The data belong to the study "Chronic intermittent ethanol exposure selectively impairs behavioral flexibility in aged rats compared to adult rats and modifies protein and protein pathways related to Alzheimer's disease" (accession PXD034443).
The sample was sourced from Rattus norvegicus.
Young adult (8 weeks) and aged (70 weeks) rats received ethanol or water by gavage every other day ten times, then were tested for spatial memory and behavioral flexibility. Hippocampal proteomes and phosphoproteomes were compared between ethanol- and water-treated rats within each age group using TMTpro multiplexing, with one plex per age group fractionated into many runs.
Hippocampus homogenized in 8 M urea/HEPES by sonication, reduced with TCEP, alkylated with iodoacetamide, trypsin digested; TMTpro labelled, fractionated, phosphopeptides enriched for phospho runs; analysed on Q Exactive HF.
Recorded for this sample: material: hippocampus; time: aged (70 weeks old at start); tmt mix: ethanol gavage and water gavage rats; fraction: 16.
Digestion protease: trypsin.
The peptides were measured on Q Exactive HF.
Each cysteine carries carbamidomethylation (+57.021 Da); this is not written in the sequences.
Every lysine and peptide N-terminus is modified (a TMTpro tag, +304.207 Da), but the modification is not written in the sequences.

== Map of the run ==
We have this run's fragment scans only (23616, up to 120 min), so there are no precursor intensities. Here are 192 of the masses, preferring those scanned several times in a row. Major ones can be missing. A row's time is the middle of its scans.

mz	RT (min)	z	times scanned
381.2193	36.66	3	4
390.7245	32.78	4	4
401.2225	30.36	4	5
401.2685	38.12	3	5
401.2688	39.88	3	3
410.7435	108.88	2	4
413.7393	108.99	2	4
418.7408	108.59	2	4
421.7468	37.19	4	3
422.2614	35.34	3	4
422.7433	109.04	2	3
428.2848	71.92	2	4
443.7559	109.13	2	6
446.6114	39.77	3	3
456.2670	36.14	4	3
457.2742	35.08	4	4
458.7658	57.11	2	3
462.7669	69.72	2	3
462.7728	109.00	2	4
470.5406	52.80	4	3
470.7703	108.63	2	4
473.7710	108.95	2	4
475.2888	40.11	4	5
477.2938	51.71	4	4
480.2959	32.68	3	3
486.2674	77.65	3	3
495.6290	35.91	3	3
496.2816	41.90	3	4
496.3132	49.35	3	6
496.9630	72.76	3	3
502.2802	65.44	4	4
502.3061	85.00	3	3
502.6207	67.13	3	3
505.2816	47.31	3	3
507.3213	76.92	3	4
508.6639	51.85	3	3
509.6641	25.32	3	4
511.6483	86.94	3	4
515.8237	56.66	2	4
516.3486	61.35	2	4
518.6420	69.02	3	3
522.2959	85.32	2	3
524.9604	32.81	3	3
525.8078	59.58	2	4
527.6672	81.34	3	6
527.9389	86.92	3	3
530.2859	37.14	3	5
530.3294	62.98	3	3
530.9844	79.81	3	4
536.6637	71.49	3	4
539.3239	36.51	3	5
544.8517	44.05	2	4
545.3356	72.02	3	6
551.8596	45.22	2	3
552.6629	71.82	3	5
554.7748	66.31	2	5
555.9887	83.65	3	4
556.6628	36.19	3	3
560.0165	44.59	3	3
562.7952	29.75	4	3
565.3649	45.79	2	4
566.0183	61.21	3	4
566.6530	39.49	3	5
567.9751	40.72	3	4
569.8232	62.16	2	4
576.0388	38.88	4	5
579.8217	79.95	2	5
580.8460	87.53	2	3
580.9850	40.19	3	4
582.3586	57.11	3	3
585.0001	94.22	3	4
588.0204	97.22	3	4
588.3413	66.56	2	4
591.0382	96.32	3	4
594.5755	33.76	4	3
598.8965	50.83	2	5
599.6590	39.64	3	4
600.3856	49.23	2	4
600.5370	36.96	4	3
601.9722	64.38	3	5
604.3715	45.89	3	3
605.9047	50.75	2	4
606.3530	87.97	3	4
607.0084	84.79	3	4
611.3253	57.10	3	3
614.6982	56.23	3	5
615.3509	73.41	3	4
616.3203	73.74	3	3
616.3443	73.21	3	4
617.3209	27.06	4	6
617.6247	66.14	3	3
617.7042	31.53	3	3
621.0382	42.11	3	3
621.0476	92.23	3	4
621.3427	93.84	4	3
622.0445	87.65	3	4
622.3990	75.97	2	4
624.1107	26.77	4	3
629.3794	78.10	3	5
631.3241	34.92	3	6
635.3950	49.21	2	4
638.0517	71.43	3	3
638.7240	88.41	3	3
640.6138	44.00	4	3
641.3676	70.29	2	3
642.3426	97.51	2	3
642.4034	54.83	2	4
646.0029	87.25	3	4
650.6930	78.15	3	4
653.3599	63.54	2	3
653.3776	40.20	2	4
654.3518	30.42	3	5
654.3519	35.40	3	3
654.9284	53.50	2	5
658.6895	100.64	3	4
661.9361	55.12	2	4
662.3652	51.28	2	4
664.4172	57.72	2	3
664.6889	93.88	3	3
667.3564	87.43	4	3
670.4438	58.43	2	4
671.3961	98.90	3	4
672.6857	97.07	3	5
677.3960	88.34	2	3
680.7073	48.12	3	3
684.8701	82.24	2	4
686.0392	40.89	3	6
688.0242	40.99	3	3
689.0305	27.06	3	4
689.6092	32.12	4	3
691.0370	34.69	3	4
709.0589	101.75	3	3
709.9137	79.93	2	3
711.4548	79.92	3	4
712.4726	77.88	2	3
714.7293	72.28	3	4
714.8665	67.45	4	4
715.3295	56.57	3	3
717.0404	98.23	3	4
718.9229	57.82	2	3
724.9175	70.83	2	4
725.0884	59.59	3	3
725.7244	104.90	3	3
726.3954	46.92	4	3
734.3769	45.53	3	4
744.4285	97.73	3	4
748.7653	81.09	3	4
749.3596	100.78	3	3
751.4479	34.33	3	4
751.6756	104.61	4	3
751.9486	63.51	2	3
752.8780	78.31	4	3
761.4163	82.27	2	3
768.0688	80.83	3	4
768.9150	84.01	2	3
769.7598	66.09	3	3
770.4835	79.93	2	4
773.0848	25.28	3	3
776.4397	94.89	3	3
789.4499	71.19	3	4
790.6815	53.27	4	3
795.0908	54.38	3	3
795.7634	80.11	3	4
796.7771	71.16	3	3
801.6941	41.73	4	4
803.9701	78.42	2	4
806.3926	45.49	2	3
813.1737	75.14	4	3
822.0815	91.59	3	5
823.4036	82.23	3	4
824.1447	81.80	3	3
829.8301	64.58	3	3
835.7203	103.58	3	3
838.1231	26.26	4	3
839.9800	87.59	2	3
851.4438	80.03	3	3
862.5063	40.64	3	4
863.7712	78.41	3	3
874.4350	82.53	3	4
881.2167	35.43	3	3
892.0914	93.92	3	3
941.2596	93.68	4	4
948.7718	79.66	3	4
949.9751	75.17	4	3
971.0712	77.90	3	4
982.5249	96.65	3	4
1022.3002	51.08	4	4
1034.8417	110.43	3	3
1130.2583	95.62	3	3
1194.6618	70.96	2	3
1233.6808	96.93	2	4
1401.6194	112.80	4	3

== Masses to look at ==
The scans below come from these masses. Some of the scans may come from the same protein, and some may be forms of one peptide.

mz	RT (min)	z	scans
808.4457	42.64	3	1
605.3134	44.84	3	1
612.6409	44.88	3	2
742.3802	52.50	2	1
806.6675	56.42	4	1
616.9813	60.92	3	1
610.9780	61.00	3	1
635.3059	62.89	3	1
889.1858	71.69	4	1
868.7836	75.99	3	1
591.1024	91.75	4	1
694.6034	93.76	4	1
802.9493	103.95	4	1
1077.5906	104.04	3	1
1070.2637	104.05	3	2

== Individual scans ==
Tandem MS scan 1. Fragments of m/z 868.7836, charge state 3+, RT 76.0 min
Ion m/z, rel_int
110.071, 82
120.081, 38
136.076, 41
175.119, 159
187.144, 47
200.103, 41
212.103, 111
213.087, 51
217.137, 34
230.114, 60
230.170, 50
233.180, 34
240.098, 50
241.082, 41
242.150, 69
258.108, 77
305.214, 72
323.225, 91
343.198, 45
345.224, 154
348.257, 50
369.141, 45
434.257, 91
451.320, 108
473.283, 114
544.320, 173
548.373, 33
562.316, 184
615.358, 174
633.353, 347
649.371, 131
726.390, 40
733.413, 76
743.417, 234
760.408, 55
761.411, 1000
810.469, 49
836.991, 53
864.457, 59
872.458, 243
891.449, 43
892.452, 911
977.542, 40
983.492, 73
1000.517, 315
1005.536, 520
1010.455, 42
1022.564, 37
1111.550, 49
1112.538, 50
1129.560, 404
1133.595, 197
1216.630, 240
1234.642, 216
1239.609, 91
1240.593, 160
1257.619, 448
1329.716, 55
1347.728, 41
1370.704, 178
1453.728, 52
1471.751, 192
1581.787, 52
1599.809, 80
Proposed peptide: EQAQMLQTLQEQEQAAQGLR
Match confidence: near certain, 99%
Runners-up: nothing close
Source protein: Nuclear mitotic apparatus protein 1 (Numa1, F1LW91)
Fragment ions: y1 = 175.119; int QA = 200.103; int QT-H2O = 212.103; int QT = 230.114; int QE-H2O = 240.098; int LQ = 242.150; int QE = 258.108; intact tag = 305.214; int LQT = 343.198; y3 = 345.224; b1 = 434.257; y4 = 473.283; y5 = 544.320; b2 = 562.316; y6 = 615.358; b3 = 633.353; y7-NH3 = 726.390; a4 = 733.413; y7 = 743.417; b4 = 761.411; a5 = 864.457; y8 = 872.458; b5 = 892.452; a6 = 977.542; y9-NH3 = 983.492; y9 = 1000.517; b6 = 1005.536; y10-H2O = 1111.550; y10-NH3 = 1112.538; y10 = 1129.560; b7 = 1133.595; b8-H2O = 1216.630; b8 = 1234.642; y11-H2O = 1239.609; y11-NH3 = 1240.593; y11 = 1257.619; b9-H2O = 1329.716; b9 = 1347.728; y12 = 1370.704; y13-H2O = 1453.728; y13 = 1471.751; y14-H2O = 1581.787; y14 = 1599.809

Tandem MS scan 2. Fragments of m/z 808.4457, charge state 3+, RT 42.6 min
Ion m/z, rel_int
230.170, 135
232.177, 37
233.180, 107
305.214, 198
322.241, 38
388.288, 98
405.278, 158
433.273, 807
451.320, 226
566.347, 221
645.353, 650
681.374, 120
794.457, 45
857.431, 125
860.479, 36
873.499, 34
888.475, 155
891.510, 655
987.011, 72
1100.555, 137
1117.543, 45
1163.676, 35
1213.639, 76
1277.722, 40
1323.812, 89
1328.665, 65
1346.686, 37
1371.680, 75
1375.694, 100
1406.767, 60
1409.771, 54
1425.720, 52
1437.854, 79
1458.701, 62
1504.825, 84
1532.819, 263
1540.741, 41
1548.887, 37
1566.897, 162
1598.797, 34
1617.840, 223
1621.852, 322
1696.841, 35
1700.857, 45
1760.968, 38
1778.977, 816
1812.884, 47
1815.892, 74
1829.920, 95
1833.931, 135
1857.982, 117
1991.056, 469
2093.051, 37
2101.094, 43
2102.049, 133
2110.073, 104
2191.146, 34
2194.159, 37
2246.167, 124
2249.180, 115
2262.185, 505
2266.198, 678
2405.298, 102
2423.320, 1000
Proposed peptide: QPDPDENKPLDDK
Match confidence: near certain, 99%
Runners-up: nothing close
Source protein: Calpastatin (Cast, P27321)
Fragment ions: intact tag = 305.214; a1 = 405.278; b1 = 433.273; y1 = 451.320; y2 = 566.347; b3 = 645.353; y3 = 681.374; y4 = 794.457; b5 = 857.431; y5-H2O = 873.499; int PDENK = 888.475; y5 = 891.510; b12++ = 987.011; y6 = 1323.812; y7 = 1437.854; a8 = 1504.825; b8 = 1532.819; y8-H2O = 1548.887; y8 = 1566.897; y10-H2O = 1760.968; y10 = 1778.977; b11 = 1857.982; y12 = 1991.056; precursor = 2423.320

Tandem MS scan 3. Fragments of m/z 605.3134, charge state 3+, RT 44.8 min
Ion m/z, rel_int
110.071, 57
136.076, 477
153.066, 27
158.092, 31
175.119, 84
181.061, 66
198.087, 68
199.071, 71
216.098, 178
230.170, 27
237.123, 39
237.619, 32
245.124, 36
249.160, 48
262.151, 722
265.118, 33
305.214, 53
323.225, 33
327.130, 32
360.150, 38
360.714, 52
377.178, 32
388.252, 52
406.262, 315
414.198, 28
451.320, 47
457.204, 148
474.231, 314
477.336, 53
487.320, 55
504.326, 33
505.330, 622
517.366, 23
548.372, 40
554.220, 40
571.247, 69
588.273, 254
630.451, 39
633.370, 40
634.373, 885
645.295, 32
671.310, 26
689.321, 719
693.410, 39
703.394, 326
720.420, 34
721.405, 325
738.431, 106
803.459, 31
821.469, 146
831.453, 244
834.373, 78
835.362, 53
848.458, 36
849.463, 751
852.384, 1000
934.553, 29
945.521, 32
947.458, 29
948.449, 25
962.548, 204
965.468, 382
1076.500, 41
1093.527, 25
Proposed peptide: TVESQLYTNPDSR
Match confidence: near certain, 99%
Runners-up: nothing close
Source protein: Dedicator of cytokinesis protein 4 (Dock4, A0A8I5ZNR8)
Fragment ions: imm. Y = 136.076; y1-NH3 = 158.092; y1 = 175.119; int SQ-H2O = 198.087; int SQ = 216.098; int YT-CO = 237.123; y4++ = 237.619; y2-NH3 = 245.124; y2 = 262.151; int YT = 265.118; intact tag = 305.214; int NPD = 327.130; y3-NH3 = 360.150; y3 = 377.178; b1 = 406.262; y4-NH3 = 457.204; y4 = 474.231; a2 = 477.336; b2-H2O = 487.320; b2 = 505.330; y5-NH3 = 571.247; y5 = 588.273; b3 = 634.373; y6-H2O = 671.310; y6 = 689.321; a4 = 693.410; b4-H2O = 703.394; b4 = 721.405; a5 = 821.469; b5-H2O = 831.453; y7-H2O = 834.373; y7-NH3 = 835.362; b5 = 849.463; y7 = 852.384; a6 = 934.553; b6-NH3 = 945.521; y8-H2O = 947.458; y8-NH3 = 948.449; b6 = 962.548; y8 = 965.468; y9-NH3 = 1076.500; y9 = 1093.527

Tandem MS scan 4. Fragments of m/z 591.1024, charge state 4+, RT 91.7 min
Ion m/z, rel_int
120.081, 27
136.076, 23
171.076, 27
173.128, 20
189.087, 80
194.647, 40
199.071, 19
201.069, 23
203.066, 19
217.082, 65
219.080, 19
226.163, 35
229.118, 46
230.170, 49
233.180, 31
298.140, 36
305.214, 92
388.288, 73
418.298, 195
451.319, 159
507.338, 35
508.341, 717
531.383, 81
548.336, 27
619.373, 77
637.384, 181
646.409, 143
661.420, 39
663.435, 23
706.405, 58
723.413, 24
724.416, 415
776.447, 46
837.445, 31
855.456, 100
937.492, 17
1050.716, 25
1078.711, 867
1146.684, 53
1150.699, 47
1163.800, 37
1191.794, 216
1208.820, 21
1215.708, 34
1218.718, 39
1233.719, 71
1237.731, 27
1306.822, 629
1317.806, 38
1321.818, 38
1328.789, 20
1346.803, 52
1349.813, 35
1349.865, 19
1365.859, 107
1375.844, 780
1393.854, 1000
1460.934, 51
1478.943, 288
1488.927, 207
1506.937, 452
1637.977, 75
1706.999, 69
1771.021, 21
Proposed peptide: LIDKLDSLMSEGK
Match confidence: near certain, 99%
Runners-up: nothing close
Source protein: Dedicator of cytokinesis protein 4 (Dock4, A0A8I5ZNR8)
Fragment ions: int SE-CO = 189.087; int SE-H2O = 199.071; int MS-H2O = 201.069; int DS = 203.066; int SE = 217.082; int MS = 219.080; y1++ = 226.163; int ID = 229.118; intact tag = 305.214; b1 = 418.298; y1 = 451.319; y2 = 508.341; b2 = 531.383; int DK = 548.336; y3-H2O = 619.373; y3 = 637.384; b3 = 646.409; int IDK = 661.420; y4-H2O = 706.405; y4 = 724.416; int DKLD = 776.447; y5-H2O = 837.445; y5 = 855.456; a4 = 1050.716; b4 = 1078.711; a5 = 1163.800; b5 = 1191.794; b6 = 1306.822; a7 = 1365.859; b7-H2O = 1375.844; b7 = 1393.854; a8 = 1478.943; b8-H2O = 1488.927; b8 = 1506.937; b9 = 1637.977; b10-H2O = 1706.999

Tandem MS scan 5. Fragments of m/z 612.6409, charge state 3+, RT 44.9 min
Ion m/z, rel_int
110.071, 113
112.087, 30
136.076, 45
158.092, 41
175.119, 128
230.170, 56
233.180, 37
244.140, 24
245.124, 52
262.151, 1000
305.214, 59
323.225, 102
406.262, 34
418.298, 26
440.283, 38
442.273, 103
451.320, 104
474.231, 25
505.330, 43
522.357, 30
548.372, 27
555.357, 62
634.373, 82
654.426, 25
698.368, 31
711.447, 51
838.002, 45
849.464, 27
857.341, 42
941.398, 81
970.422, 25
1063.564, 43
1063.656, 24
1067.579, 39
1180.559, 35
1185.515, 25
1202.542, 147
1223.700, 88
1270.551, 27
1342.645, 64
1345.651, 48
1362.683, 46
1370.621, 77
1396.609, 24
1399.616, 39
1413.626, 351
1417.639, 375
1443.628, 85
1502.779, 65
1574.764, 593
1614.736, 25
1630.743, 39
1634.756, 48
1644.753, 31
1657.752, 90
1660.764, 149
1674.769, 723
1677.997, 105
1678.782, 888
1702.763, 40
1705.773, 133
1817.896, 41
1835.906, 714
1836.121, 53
Proposed peptide: unknown

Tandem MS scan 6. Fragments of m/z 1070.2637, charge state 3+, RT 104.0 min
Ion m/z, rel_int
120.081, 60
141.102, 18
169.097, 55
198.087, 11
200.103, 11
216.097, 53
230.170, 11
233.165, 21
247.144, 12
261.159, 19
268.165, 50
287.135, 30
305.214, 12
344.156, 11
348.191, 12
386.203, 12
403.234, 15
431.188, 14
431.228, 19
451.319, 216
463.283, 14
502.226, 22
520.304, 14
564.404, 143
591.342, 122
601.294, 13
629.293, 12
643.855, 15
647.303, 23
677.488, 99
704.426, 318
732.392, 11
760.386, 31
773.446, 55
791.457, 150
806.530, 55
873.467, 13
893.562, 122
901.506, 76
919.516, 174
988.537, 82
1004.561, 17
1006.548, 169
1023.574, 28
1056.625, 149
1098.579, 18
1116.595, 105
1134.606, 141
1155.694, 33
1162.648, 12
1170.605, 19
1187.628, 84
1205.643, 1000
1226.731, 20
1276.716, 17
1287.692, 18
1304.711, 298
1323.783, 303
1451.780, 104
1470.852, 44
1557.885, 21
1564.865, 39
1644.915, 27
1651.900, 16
Proposed peptide: GTGALSQSQAVFLSSFPAVYSELLK
Match confidence: near certain, 99%
Runners-up: nothing close
Source protein: Dedicator of cytokinesis protein 4 (Dock4, A0A8I5ZNR8)
Fragment ions: imm. F = 120.081; int PA-CO = 141.102; int PA = 169.097; int SQ-H2O = 198.087; int QA = 200.103; int SQ = 216.097; int FL-CO = 233.165; int VF = 247.144; int FL = 261.159; int PAV = 268.165; int SQA = 287.135; intact tag = 305.214; int QSQ = 344.156; int FLS = 348.191; int SQAV = 386.203; int SQSQ = 431.188; int PAVY = 431.228; y1 = 451.319; b2 = 463.283; b3 = 520.304; y2 = 564.404; b4 = 591.342; int PAVYSE = 647.303; y3 = 677.488; b5 = 704.426; b6-H2O = 773.446; b6 = 791.457; y4 = 806.530; y5 = 893.562; b7-H2O = 901.506; b7 = 919.516; b8-H2O = 988.537; b8 = 1006.548; y6 = 1056.625; b9-H2O = 1116.595; b9 = 1134.606; y7 = 1155.694; b10-H2O = 1187.628; b10 = 1205.643; y8 = 1226.731; a11 = 1276.716; b11-NH3 = 1287.692; b11 = 1304.711; y9 = 1323.783; b12 = 1451.780; y10 = 1470.852; y11 = 1557.885; b13 = 1564.865; y12 = 1644.915; b14 = 1651.900

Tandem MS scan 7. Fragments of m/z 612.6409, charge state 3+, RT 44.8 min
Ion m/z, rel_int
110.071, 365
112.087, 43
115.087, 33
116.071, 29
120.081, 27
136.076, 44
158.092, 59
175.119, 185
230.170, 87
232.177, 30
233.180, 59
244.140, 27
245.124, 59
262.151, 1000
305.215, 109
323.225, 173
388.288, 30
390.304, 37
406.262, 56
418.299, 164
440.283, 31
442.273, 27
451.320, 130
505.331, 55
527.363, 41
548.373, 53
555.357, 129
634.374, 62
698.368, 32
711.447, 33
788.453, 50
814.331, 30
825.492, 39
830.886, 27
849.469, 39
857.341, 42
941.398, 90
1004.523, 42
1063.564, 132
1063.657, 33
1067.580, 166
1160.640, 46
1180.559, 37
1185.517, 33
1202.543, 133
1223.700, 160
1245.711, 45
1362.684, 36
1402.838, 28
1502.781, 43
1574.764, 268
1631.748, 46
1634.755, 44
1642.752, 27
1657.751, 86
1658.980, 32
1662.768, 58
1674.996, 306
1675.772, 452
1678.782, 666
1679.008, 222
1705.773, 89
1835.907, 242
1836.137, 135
Proposed peptide: no confident match

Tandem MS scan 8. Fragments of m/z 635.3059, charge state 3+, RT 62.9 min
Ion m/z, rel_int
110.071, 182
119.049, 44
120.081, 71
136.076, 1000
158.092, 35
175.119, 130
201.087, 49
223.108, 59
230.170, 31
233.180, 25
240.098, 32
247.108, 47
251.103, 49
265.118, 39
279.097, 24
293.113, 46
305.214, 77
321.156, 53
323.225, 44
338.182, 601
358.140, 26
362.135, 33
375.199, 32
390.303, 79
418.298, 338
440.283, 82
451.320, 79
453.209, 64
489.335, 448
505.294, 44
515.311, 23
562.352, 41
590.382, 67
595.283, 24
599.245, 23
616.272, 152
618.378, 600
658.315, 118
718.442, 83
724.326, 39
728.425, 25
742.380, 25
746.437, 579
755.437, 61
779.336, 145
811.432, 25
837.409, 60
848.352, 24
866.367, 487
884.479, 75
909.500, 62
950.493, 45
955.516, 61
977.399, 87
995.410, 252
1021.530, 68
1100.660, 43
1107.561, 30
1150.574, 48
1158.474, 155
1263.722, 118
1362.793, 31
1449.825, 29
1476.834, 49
Proposed peptide: IAEQYESYYDYR
Match confidence: near certain, 99%
Runners-up: nothing close
Source protein: Dedicator of cytokinesis protein 4 (Dock4, A0A8I5ZNR8)
Fragment ions: imm. Y = 136.076; y1-NH3 = 158.092; y1 = 175.119; int AE = 201.087; int SY-CO = 223.108; int SY = 251.103; int YE-CO = 265.118; int YD = 279.097; int YE = 293.113; intact tag = 305.214; y2-NH3 = 321.156; y2 = 338.182; a1 = 390.303; b1 = 418.298; y3 = 453.209; b2 = 489.335; a3 = 590.382; y4-NH3 = 599.245; y4 = 616.272; b3 = 618.378; a4 = 718.442; b4-H2O = 728.425; b4 = 746.437; y5 = 779.336; y6-H2O = 848.352; y6 = 866.367; b5 = 909.500; y7-H2O = 977.399; y7 = 995.410; b7-H2O = 1107.561; y8 = 1158.474

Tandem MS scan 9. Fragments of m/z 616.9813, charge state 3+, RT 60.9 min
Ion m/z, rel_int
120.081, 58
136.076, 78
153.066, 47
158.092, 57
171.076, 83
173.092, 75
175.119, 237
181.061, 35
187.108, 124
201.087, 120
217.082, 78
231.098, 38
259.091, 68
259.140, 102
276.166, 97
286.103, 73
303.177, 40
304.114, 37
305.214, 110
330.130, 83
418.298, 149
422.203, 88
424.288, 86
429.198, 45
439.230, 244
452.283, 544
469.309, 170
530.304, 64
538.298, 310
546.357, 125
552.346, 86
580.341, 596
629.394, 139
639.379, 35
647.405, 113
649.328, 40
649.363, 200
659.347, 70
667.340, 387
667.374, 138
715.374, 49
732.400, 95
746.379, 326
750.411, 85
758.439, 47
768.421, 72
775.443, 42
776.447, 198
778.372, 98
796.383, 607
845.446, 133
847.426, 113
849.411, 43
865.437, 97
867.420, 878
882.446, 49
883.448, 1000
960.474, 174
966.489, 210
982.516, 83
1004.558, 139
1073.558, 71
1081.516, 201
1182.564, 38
Proposed peptide: FQSTDVAEEVYTR
Match confidence: near certain, 99%
Runners-up: nothing close
Source protein: Guanine deaminase (Gda, Q9WTT6)
Fragment ions: imm. F = 120.081; imm. Y = 136.076; y1-NH3 = 158.092; int AE-CO = 173.092; y1 = 175.119; int AE = 201.087; int TD = 217.082; int EE-CO = 231.098; int EE = 259.091; y2-NH3 = 259.140; y2 = 276.166; int STD-H2O = 286.103; int STD = 304.114; intact tag = 305.214; int AEE = 330.130; y3-NH3 = 422.203; a1 = 424.288; int VAEE = 429.198; y3 = 439.230; b1 = 452.283; y4 = 538.298; a2 = 552.346; b2 = 580.341; a3 = 639.379; y5-H2O = 649.328; b3-H2O = 649.363; y5 = 667.340; b3 = 667.374; b4-H2O = 750.411; b4 = 768.421; y6-H2O = 778.372; y6 = 796.383; y7-H2O = 849.411; b5-H2O = 865.437; y7 = 867.420; b5 = 883.448; y8 = 966.489; b6 = 982.516; y9 = 1081.516; y10 = 1182.564

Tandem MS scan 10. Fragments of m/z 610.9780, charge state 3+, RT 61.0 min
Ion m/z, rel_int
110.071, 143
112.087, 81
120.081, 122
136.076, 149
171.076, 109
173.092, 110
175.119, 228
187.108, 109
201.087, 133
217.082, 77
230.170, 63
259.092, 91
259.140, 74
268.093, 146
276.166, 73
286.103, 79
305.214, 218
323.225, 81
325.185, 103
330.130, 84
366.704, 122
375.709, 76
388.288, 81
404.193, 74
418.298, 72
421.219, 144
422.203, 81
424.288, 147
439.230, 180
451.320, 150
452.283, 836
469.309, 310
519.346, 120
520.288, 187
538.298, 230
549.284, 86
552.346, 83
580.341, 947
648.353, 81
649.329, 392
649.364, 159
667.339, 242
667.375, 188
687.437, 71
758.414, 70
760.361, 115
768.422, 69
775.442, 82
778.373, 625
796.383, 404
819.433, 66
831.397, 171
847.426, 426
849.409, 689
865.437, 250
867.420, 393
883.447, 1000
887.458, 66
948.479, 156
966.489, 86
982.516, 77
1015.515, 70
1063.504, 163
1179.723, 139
Proposed peptide: not identified

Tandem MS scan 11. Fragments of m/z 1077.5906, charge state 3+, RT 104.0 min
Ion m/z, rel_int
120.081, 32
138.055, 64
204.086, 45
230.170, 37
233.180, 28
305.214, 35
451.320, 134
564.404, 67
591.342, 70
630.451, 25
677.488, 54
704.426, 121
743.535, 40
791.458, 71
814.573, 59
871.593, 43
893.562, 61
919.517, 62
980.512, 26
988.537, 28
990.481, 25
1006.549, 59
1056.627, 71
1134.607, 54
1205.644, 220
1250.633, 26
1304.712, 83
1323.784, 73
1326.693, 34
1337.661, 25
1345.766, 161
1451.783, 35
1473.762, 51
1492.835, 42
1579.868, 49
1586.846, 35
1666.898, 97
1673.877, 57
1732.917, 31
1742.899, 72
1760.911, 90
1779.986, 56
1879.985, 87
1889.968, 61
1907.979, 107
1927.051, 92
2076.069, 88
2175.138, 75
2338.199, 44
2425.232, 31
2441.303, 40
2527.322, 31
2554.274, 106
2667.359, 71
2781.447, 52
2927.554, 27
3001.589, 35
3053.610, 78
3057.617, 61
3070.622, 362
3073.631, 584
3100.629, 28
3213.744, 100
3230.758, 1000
Proposed peptide: not identified

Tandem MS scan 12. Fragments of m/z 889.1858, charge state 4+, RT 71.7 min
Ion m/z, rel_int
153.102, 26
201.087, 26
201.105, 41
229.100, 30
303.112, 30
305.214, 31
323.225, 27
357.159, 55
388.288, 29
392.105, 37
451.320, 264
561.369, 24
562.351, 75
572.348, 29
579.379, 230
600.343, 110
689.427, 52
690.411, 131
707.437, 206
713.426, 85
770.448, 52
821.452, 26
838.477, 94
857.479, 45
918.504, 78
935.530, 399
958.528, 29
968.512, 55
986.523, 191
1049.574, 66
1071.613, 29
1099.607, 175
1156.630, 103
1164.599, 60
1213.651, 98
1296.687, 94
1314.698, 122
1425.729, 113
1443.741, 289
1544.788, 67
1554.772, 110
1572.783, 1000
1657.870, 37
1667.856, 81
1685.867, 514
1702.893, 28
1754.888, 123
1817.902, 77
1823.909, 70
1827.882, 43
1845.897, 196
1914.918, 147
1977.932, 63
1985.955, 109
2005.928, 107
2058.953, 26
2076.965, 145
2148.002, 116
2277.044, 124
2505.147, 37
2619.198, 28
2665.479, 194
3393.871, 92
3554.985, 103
Proposed peptide: ASHLGSELGGTEELCCAAELDNPMQQK
Match confidence: near certain, 99%
Runners-up: nothing close
Source protein: C2CD2-like (C2cd2l, F7EUW3)
Fragment ions: int AE = 201.087; int PM-CO = 201.105; int PM = 229.100; int CAA = 303.112; intact tag = 305.214; int PMQ = 357.159; int CCA = 392.105; y1 = 451.320; y2-H2O = 561.369; y2-NH3 = 562.351; a3 = 572.348; y2 = 579.379; b3 = 600.343; y3-H2O = 689.427; y3-NH3 = 690.411; y3 = 707.437; b4 = 713.426; b5 = 770.448; y4-NH3 = 821.452; y4 = 838.477; b6 = 857.479; y5-NH3 = 918.504; y5 = 935.530; a7 = 958.528; b7-H2O = 968.512; b7 = 986.523; y6 = 1049.574; a8 = 1071.613; b8 = 1099.607; b9 = 1156.630; y7 = 1164.599; b10 = 1213.651; b11-H2O = 1296.687; b11 = 1314.698; b12-H2O = 1425.729; b12 = 1443.741; a13 = 1544.788; b13-H2O = 1554.772; b13 = 1572.783; a14 = 1657.870; b14-H2O = 1667.856; b14 = 1685.867; a15 = 1817.902; b15-H2O = 1827.882; b15 = 1845.897; a16 = 1977.932; b16 = 2005.928; b17-H2O = 2058.953; b17 = 2076.965; b18 = 2148.002; b19 = 2277.044; b21 = 2505.147; b22 = 2619.198

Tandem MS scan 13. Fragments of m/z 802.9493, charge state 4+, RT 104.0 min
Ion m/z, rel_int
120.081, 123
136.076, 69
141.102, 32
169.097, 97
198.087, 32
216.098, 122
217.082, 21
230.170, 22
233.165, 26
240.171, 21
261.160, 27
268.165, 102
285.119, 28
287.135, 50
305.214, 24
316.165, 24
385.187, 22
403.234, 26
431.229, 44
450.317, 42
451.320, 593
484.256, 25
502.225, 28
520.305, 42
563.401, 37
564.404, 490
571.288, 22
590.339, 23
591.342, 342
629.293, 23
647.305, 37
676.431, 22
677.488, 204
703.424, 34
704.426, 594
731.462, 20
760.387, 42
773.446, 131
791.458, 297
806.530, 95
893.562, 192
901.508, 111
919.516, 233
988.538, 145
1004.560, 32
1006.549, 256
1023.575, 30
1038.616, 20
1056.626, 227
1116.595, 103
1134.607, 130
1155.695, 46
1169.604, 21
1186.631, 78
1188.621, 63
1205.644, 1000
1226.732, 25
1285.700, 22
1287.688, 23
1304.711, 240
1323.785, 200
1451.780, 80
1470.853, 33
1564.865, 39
The same neutral mass as scan 6, at another charge and at about the same time. The peaks in common include scan 6's y3, y4, y5, y6, y7, y8, y9 and y10.
Proposed peptide: GTGALSQSQAVFLSSFPAVYSELLK
Match confidence: near certain, 99%
Runners-up: nothing close
Source protein: Dedicator of cytokinesis protein 4 (Dock4, A0A8I5ZNR8)
Fragment ions: imm. F = 120.081; imm. Y = 136.076; int PA-CO = 141.102; int PA = 169.097; int SQ-H2O = 198.087; int SQ = 216.098; int SE = 217.082; int FL-CO = 233.165; int FL = 261.160; int PAV = 268.165; int SQA = 287.135; intact tag = 305.214; int FPA = 316.165; int PAVY = 431.229; y1 = 451.320; b3 = 520.305; y2 = 564.404; b4 = 591.342; int PAVYSE = 647.305; a5 = 676.431; y3 = 677.488; b5 = 704.426; b6-H2O = 773.446; b6 = 791.458; y4 = 806.530; y5 = 893.562; b7-H2O = 901.508; b7 = 919.516; b8-H2O = 988.538; b8 = 1006.549; y6-H2O = 1038.616; y6 = 1056.626; b9-H2O = 1116.595; b9 = 1134.607; y7 = 1155.695; b10-NH3 = 1188.621; b10 = 1205.644; y8 = 1226.732; b11-NH3 = 1287.688; b11 = 1304.711; y9 = 1323.785; b12 = 1451.780; y10 = 1470.853; b13 = 1564.865

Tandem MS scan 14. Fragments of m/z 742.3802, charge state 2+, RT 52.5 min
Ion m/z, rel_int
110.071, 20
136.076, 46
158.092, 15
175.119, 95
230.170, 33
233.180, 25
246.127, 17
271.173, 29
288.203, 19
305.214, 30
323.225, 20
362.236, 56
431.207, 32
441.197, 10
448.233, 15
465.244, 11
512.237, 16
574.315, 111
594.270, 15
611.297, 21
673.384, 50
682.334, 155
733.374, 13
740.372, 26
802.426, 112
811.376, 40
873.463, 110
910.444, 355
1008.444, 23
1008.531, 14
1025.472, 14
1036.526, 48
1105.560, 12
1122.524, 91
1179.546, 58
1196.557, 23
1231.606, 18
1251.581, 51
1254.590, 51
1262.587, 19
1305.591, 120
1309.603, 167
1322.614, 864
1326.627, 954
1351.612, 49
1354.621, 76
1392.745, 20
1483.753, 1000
Proposed peptide: GPDVEAYCLR
Match confidence: near certain, 99%
Runners-up: nothing close
Source protein: TMEM9 domain family, member B (Tmem9b, D3ZW49)
Fragment ions: imm. Y = 136.076; y1-NH3 = 158.092; y1 = 175.119; y2-NH3 = 271.173; y2 = 288.203; intact tag = 305.214; b1 = 362.236; y3-NH3 = 431.207; int PDVE = 441.197; y3 = 448.233; int PDVEA = 512.237; b3 = 574.315; y4-NH3 = 594.270; y4 = 611.297; b4 = 673.384; y5 = 682.334; precursor-H2O++ = 733.374; b5 = 802.426; y6 = 811.376; b6 = 873.463; y7 = 910.444; y8-NH3 = 1008.444; a7 = 1008.531; y8 = 1025.472; b7 = 1036.526; y9 = 1122.524; b8 = 1196.557; precursor = 1483.753

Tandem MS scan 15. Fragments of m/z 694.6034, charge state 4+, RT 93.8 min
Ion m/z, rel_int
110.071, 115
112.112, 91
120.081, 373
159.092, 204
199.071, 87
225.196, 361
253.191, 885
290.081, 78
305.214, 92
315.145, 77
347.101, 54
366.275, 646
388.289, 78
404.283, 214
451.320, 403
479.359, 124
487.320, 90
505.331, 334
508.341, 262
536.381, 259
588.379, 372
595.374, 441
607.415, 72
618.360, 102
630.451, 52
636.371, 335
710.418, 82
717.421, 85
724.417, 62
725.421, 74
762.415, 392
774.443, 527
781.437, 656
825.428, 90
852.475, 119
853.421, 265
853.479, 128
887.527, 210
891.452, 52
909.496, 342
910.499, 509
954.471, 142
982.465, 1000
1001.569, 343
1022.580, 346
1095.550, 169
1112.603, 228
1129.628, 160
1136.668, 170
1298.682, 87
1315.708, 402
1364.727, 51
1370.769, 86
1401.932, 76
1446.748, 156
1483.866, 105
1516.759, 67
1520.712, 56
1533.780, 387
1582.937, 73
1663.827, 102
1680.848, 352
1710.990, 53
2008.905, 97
Proposed peptide: VTMGCEIFSMWQNLGEHK
Match confidence: near certain, 99%
Runners-up: nothing close
Source protein: Dedicator of cytokinesis protein 4 (Dock4, A0A8I5ZNR8)
Fragment ions: imm. H = 110.071; imm. F = 120.081; imm. W = 159.092; int CE = 290.081; intact tag = 305.214; int WQ = 315.145; int GCE = 347.101; b1 = 404.283; y1 = 451.320; b2-H2O = 487.320; b2 = 505.331; y2 = 588.379; b3-H2O = 618.360; b3 = 636.371; y3 = 717.421; y4 = 774.443; a5 = 825.428; b5 = 853.421; y5 = 887.527; a6 = 954.471; b6 = 982.465; y6 = 1001.569; b7 = 1095.550; y7-NH3 = 1112.603; y7 = 1129.628; y8-NH3 = 1298.682; y8 = 1315.708; y9 = 1446.748; y10-NH3 = 1516.759; y10 = 1533.780; y11-NH3 = 1663.827; y11 = 1680.848

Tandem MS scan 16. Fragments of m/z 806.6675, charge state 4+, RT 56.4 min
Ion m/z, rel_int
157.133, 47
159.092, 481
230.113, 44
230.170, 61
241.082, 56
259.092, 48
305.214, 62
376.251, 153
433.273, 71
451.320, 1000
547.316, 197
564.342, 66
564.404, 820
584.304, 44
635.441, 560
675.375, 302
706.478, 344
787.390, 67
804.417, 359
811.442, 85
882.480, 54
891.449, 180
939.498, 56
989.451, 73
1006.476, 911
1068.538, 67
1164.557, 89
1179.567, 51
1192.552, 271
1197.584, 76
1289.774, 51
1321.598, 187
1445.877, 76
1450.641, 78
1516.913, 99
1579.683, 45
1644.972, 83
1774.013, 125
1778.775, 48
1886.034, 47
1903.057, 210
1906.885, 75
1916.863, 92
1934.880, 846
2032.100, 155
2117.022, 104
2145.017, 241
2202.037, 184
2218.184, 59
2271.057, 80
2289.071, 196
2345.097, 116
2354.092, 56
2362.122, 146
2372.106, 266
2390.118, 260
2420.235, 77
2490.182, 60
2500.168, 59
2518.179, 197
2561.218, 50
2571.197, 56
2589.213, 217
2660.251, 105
Proposed peptide: AGNQESDWEEEQARPLGSTQAALK
Match confidence: near certain, 99%
Runners-up: nothing close
Source protein: Nuclear mitotic apparatus protein 1 (Numa1, F1LW91)
Fragment ions: imm. W = 159.092; int TQ = 230.113; int EE-H2O = 241.082; int EE = 259.092; intact tag = 305.214; b1 = 376.251; b2 = 433.273; y1 = 451.320; b3 = 547.316; y2 = 564.404; int PLGSTQ = 584.304; y3 = 635.441; b4 = 675.375; y4 = 706.478; b5-NH3 = 787.390; b5 = 804.417; b6 = 891.449; b7-NH3 = 989.451; b7 = 1006.476; a8 = 1164.557; b8 = 1192.552; y10 = 1289.774; b9 = 1321.598; y11 = 1445.877; b10 = 1450.641; y12 = 1516.913; b11 = 1579.683; y13 = 1644.972; y14 = 1774.013; b13 = 1778.775; y15-NH3 = 1886.034; y15 = 1903.057; a14 = 1906.885; b14-H2O = 1916.863; b14 = 1934.880; y16 = 2032.100; a16 = 2117.022; b16 = 2145.017; b17 = 2202.037; y17 = 2218.184; b18-H2O = 2271.057; b18 = 2289.071; a19 = 2362.122; b19-H2O = 2372.106; b19 = 2390.118; y19 = 2420.235; a20 = 2490.182; b20-H2O = 2500.168; b20 = 2518.179; a21 = 2561.218; b21-H2O = 2571.197; b21 = 2589.213; b22 = 2660.251

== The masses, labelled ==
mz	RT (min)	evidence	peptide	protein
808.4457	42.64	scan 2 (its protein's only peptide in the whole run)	QPDPDENKPLDDK	Cast (rests on one peptide)
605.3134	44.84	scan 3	TVESQLYTNPDSR	Dock4
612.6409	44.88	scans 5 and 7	no label	-
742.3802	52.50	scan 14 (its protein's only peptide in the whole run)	GPDVEAYCLR	Tmem9b (rests on one peptide)
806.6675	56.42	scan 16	AGNQESDWEEEQARPLGSTQAALK	Numa1
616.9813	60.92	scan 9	FQSTDVAEEVYTR	Gda
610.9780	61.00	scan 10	no label	-
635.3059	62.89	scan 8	IAEQYESYYDYR	Dock4
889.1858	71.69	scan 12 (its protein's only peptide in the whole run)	ASHLGSELGGTEELCCAAELDNPMQQK	C2cd2l (rests on one peptide)
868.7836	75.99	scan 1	EQAQMLQTLQEQEQAAQGLR	Numa1
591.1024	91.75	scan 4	LIDKLDSLMSEGK	Dock4
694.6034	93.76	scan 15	VTMGCEIFSMWQNLGEHK	Dock4
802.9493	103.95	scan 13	GTGALSQSQAVFLSSFPAVYSELLK	Dock4
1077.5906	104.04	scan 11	no label	-
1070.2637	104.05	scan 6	GTGALSQSQAVFLSSFPAVYSELLK	Dock4

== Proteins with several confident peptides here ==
- Scans 1 and 16: 2 peptides of Nuclear mitotic apparatus protein 1 (Numa1, F1LW91). These scans cover residues 525-544 and 932-955 of its 2106 residues.
- Scans 3, 4, 6, 8, 13 and 15: 5 peptides of Dedicator of cytokinesis protein 4 (Dock4, A0A8I5ZNR8). These scans cover residues 752-776, 815-827, 1042-1059, 1110-1122 and 1288-1299 of its 1978 residues.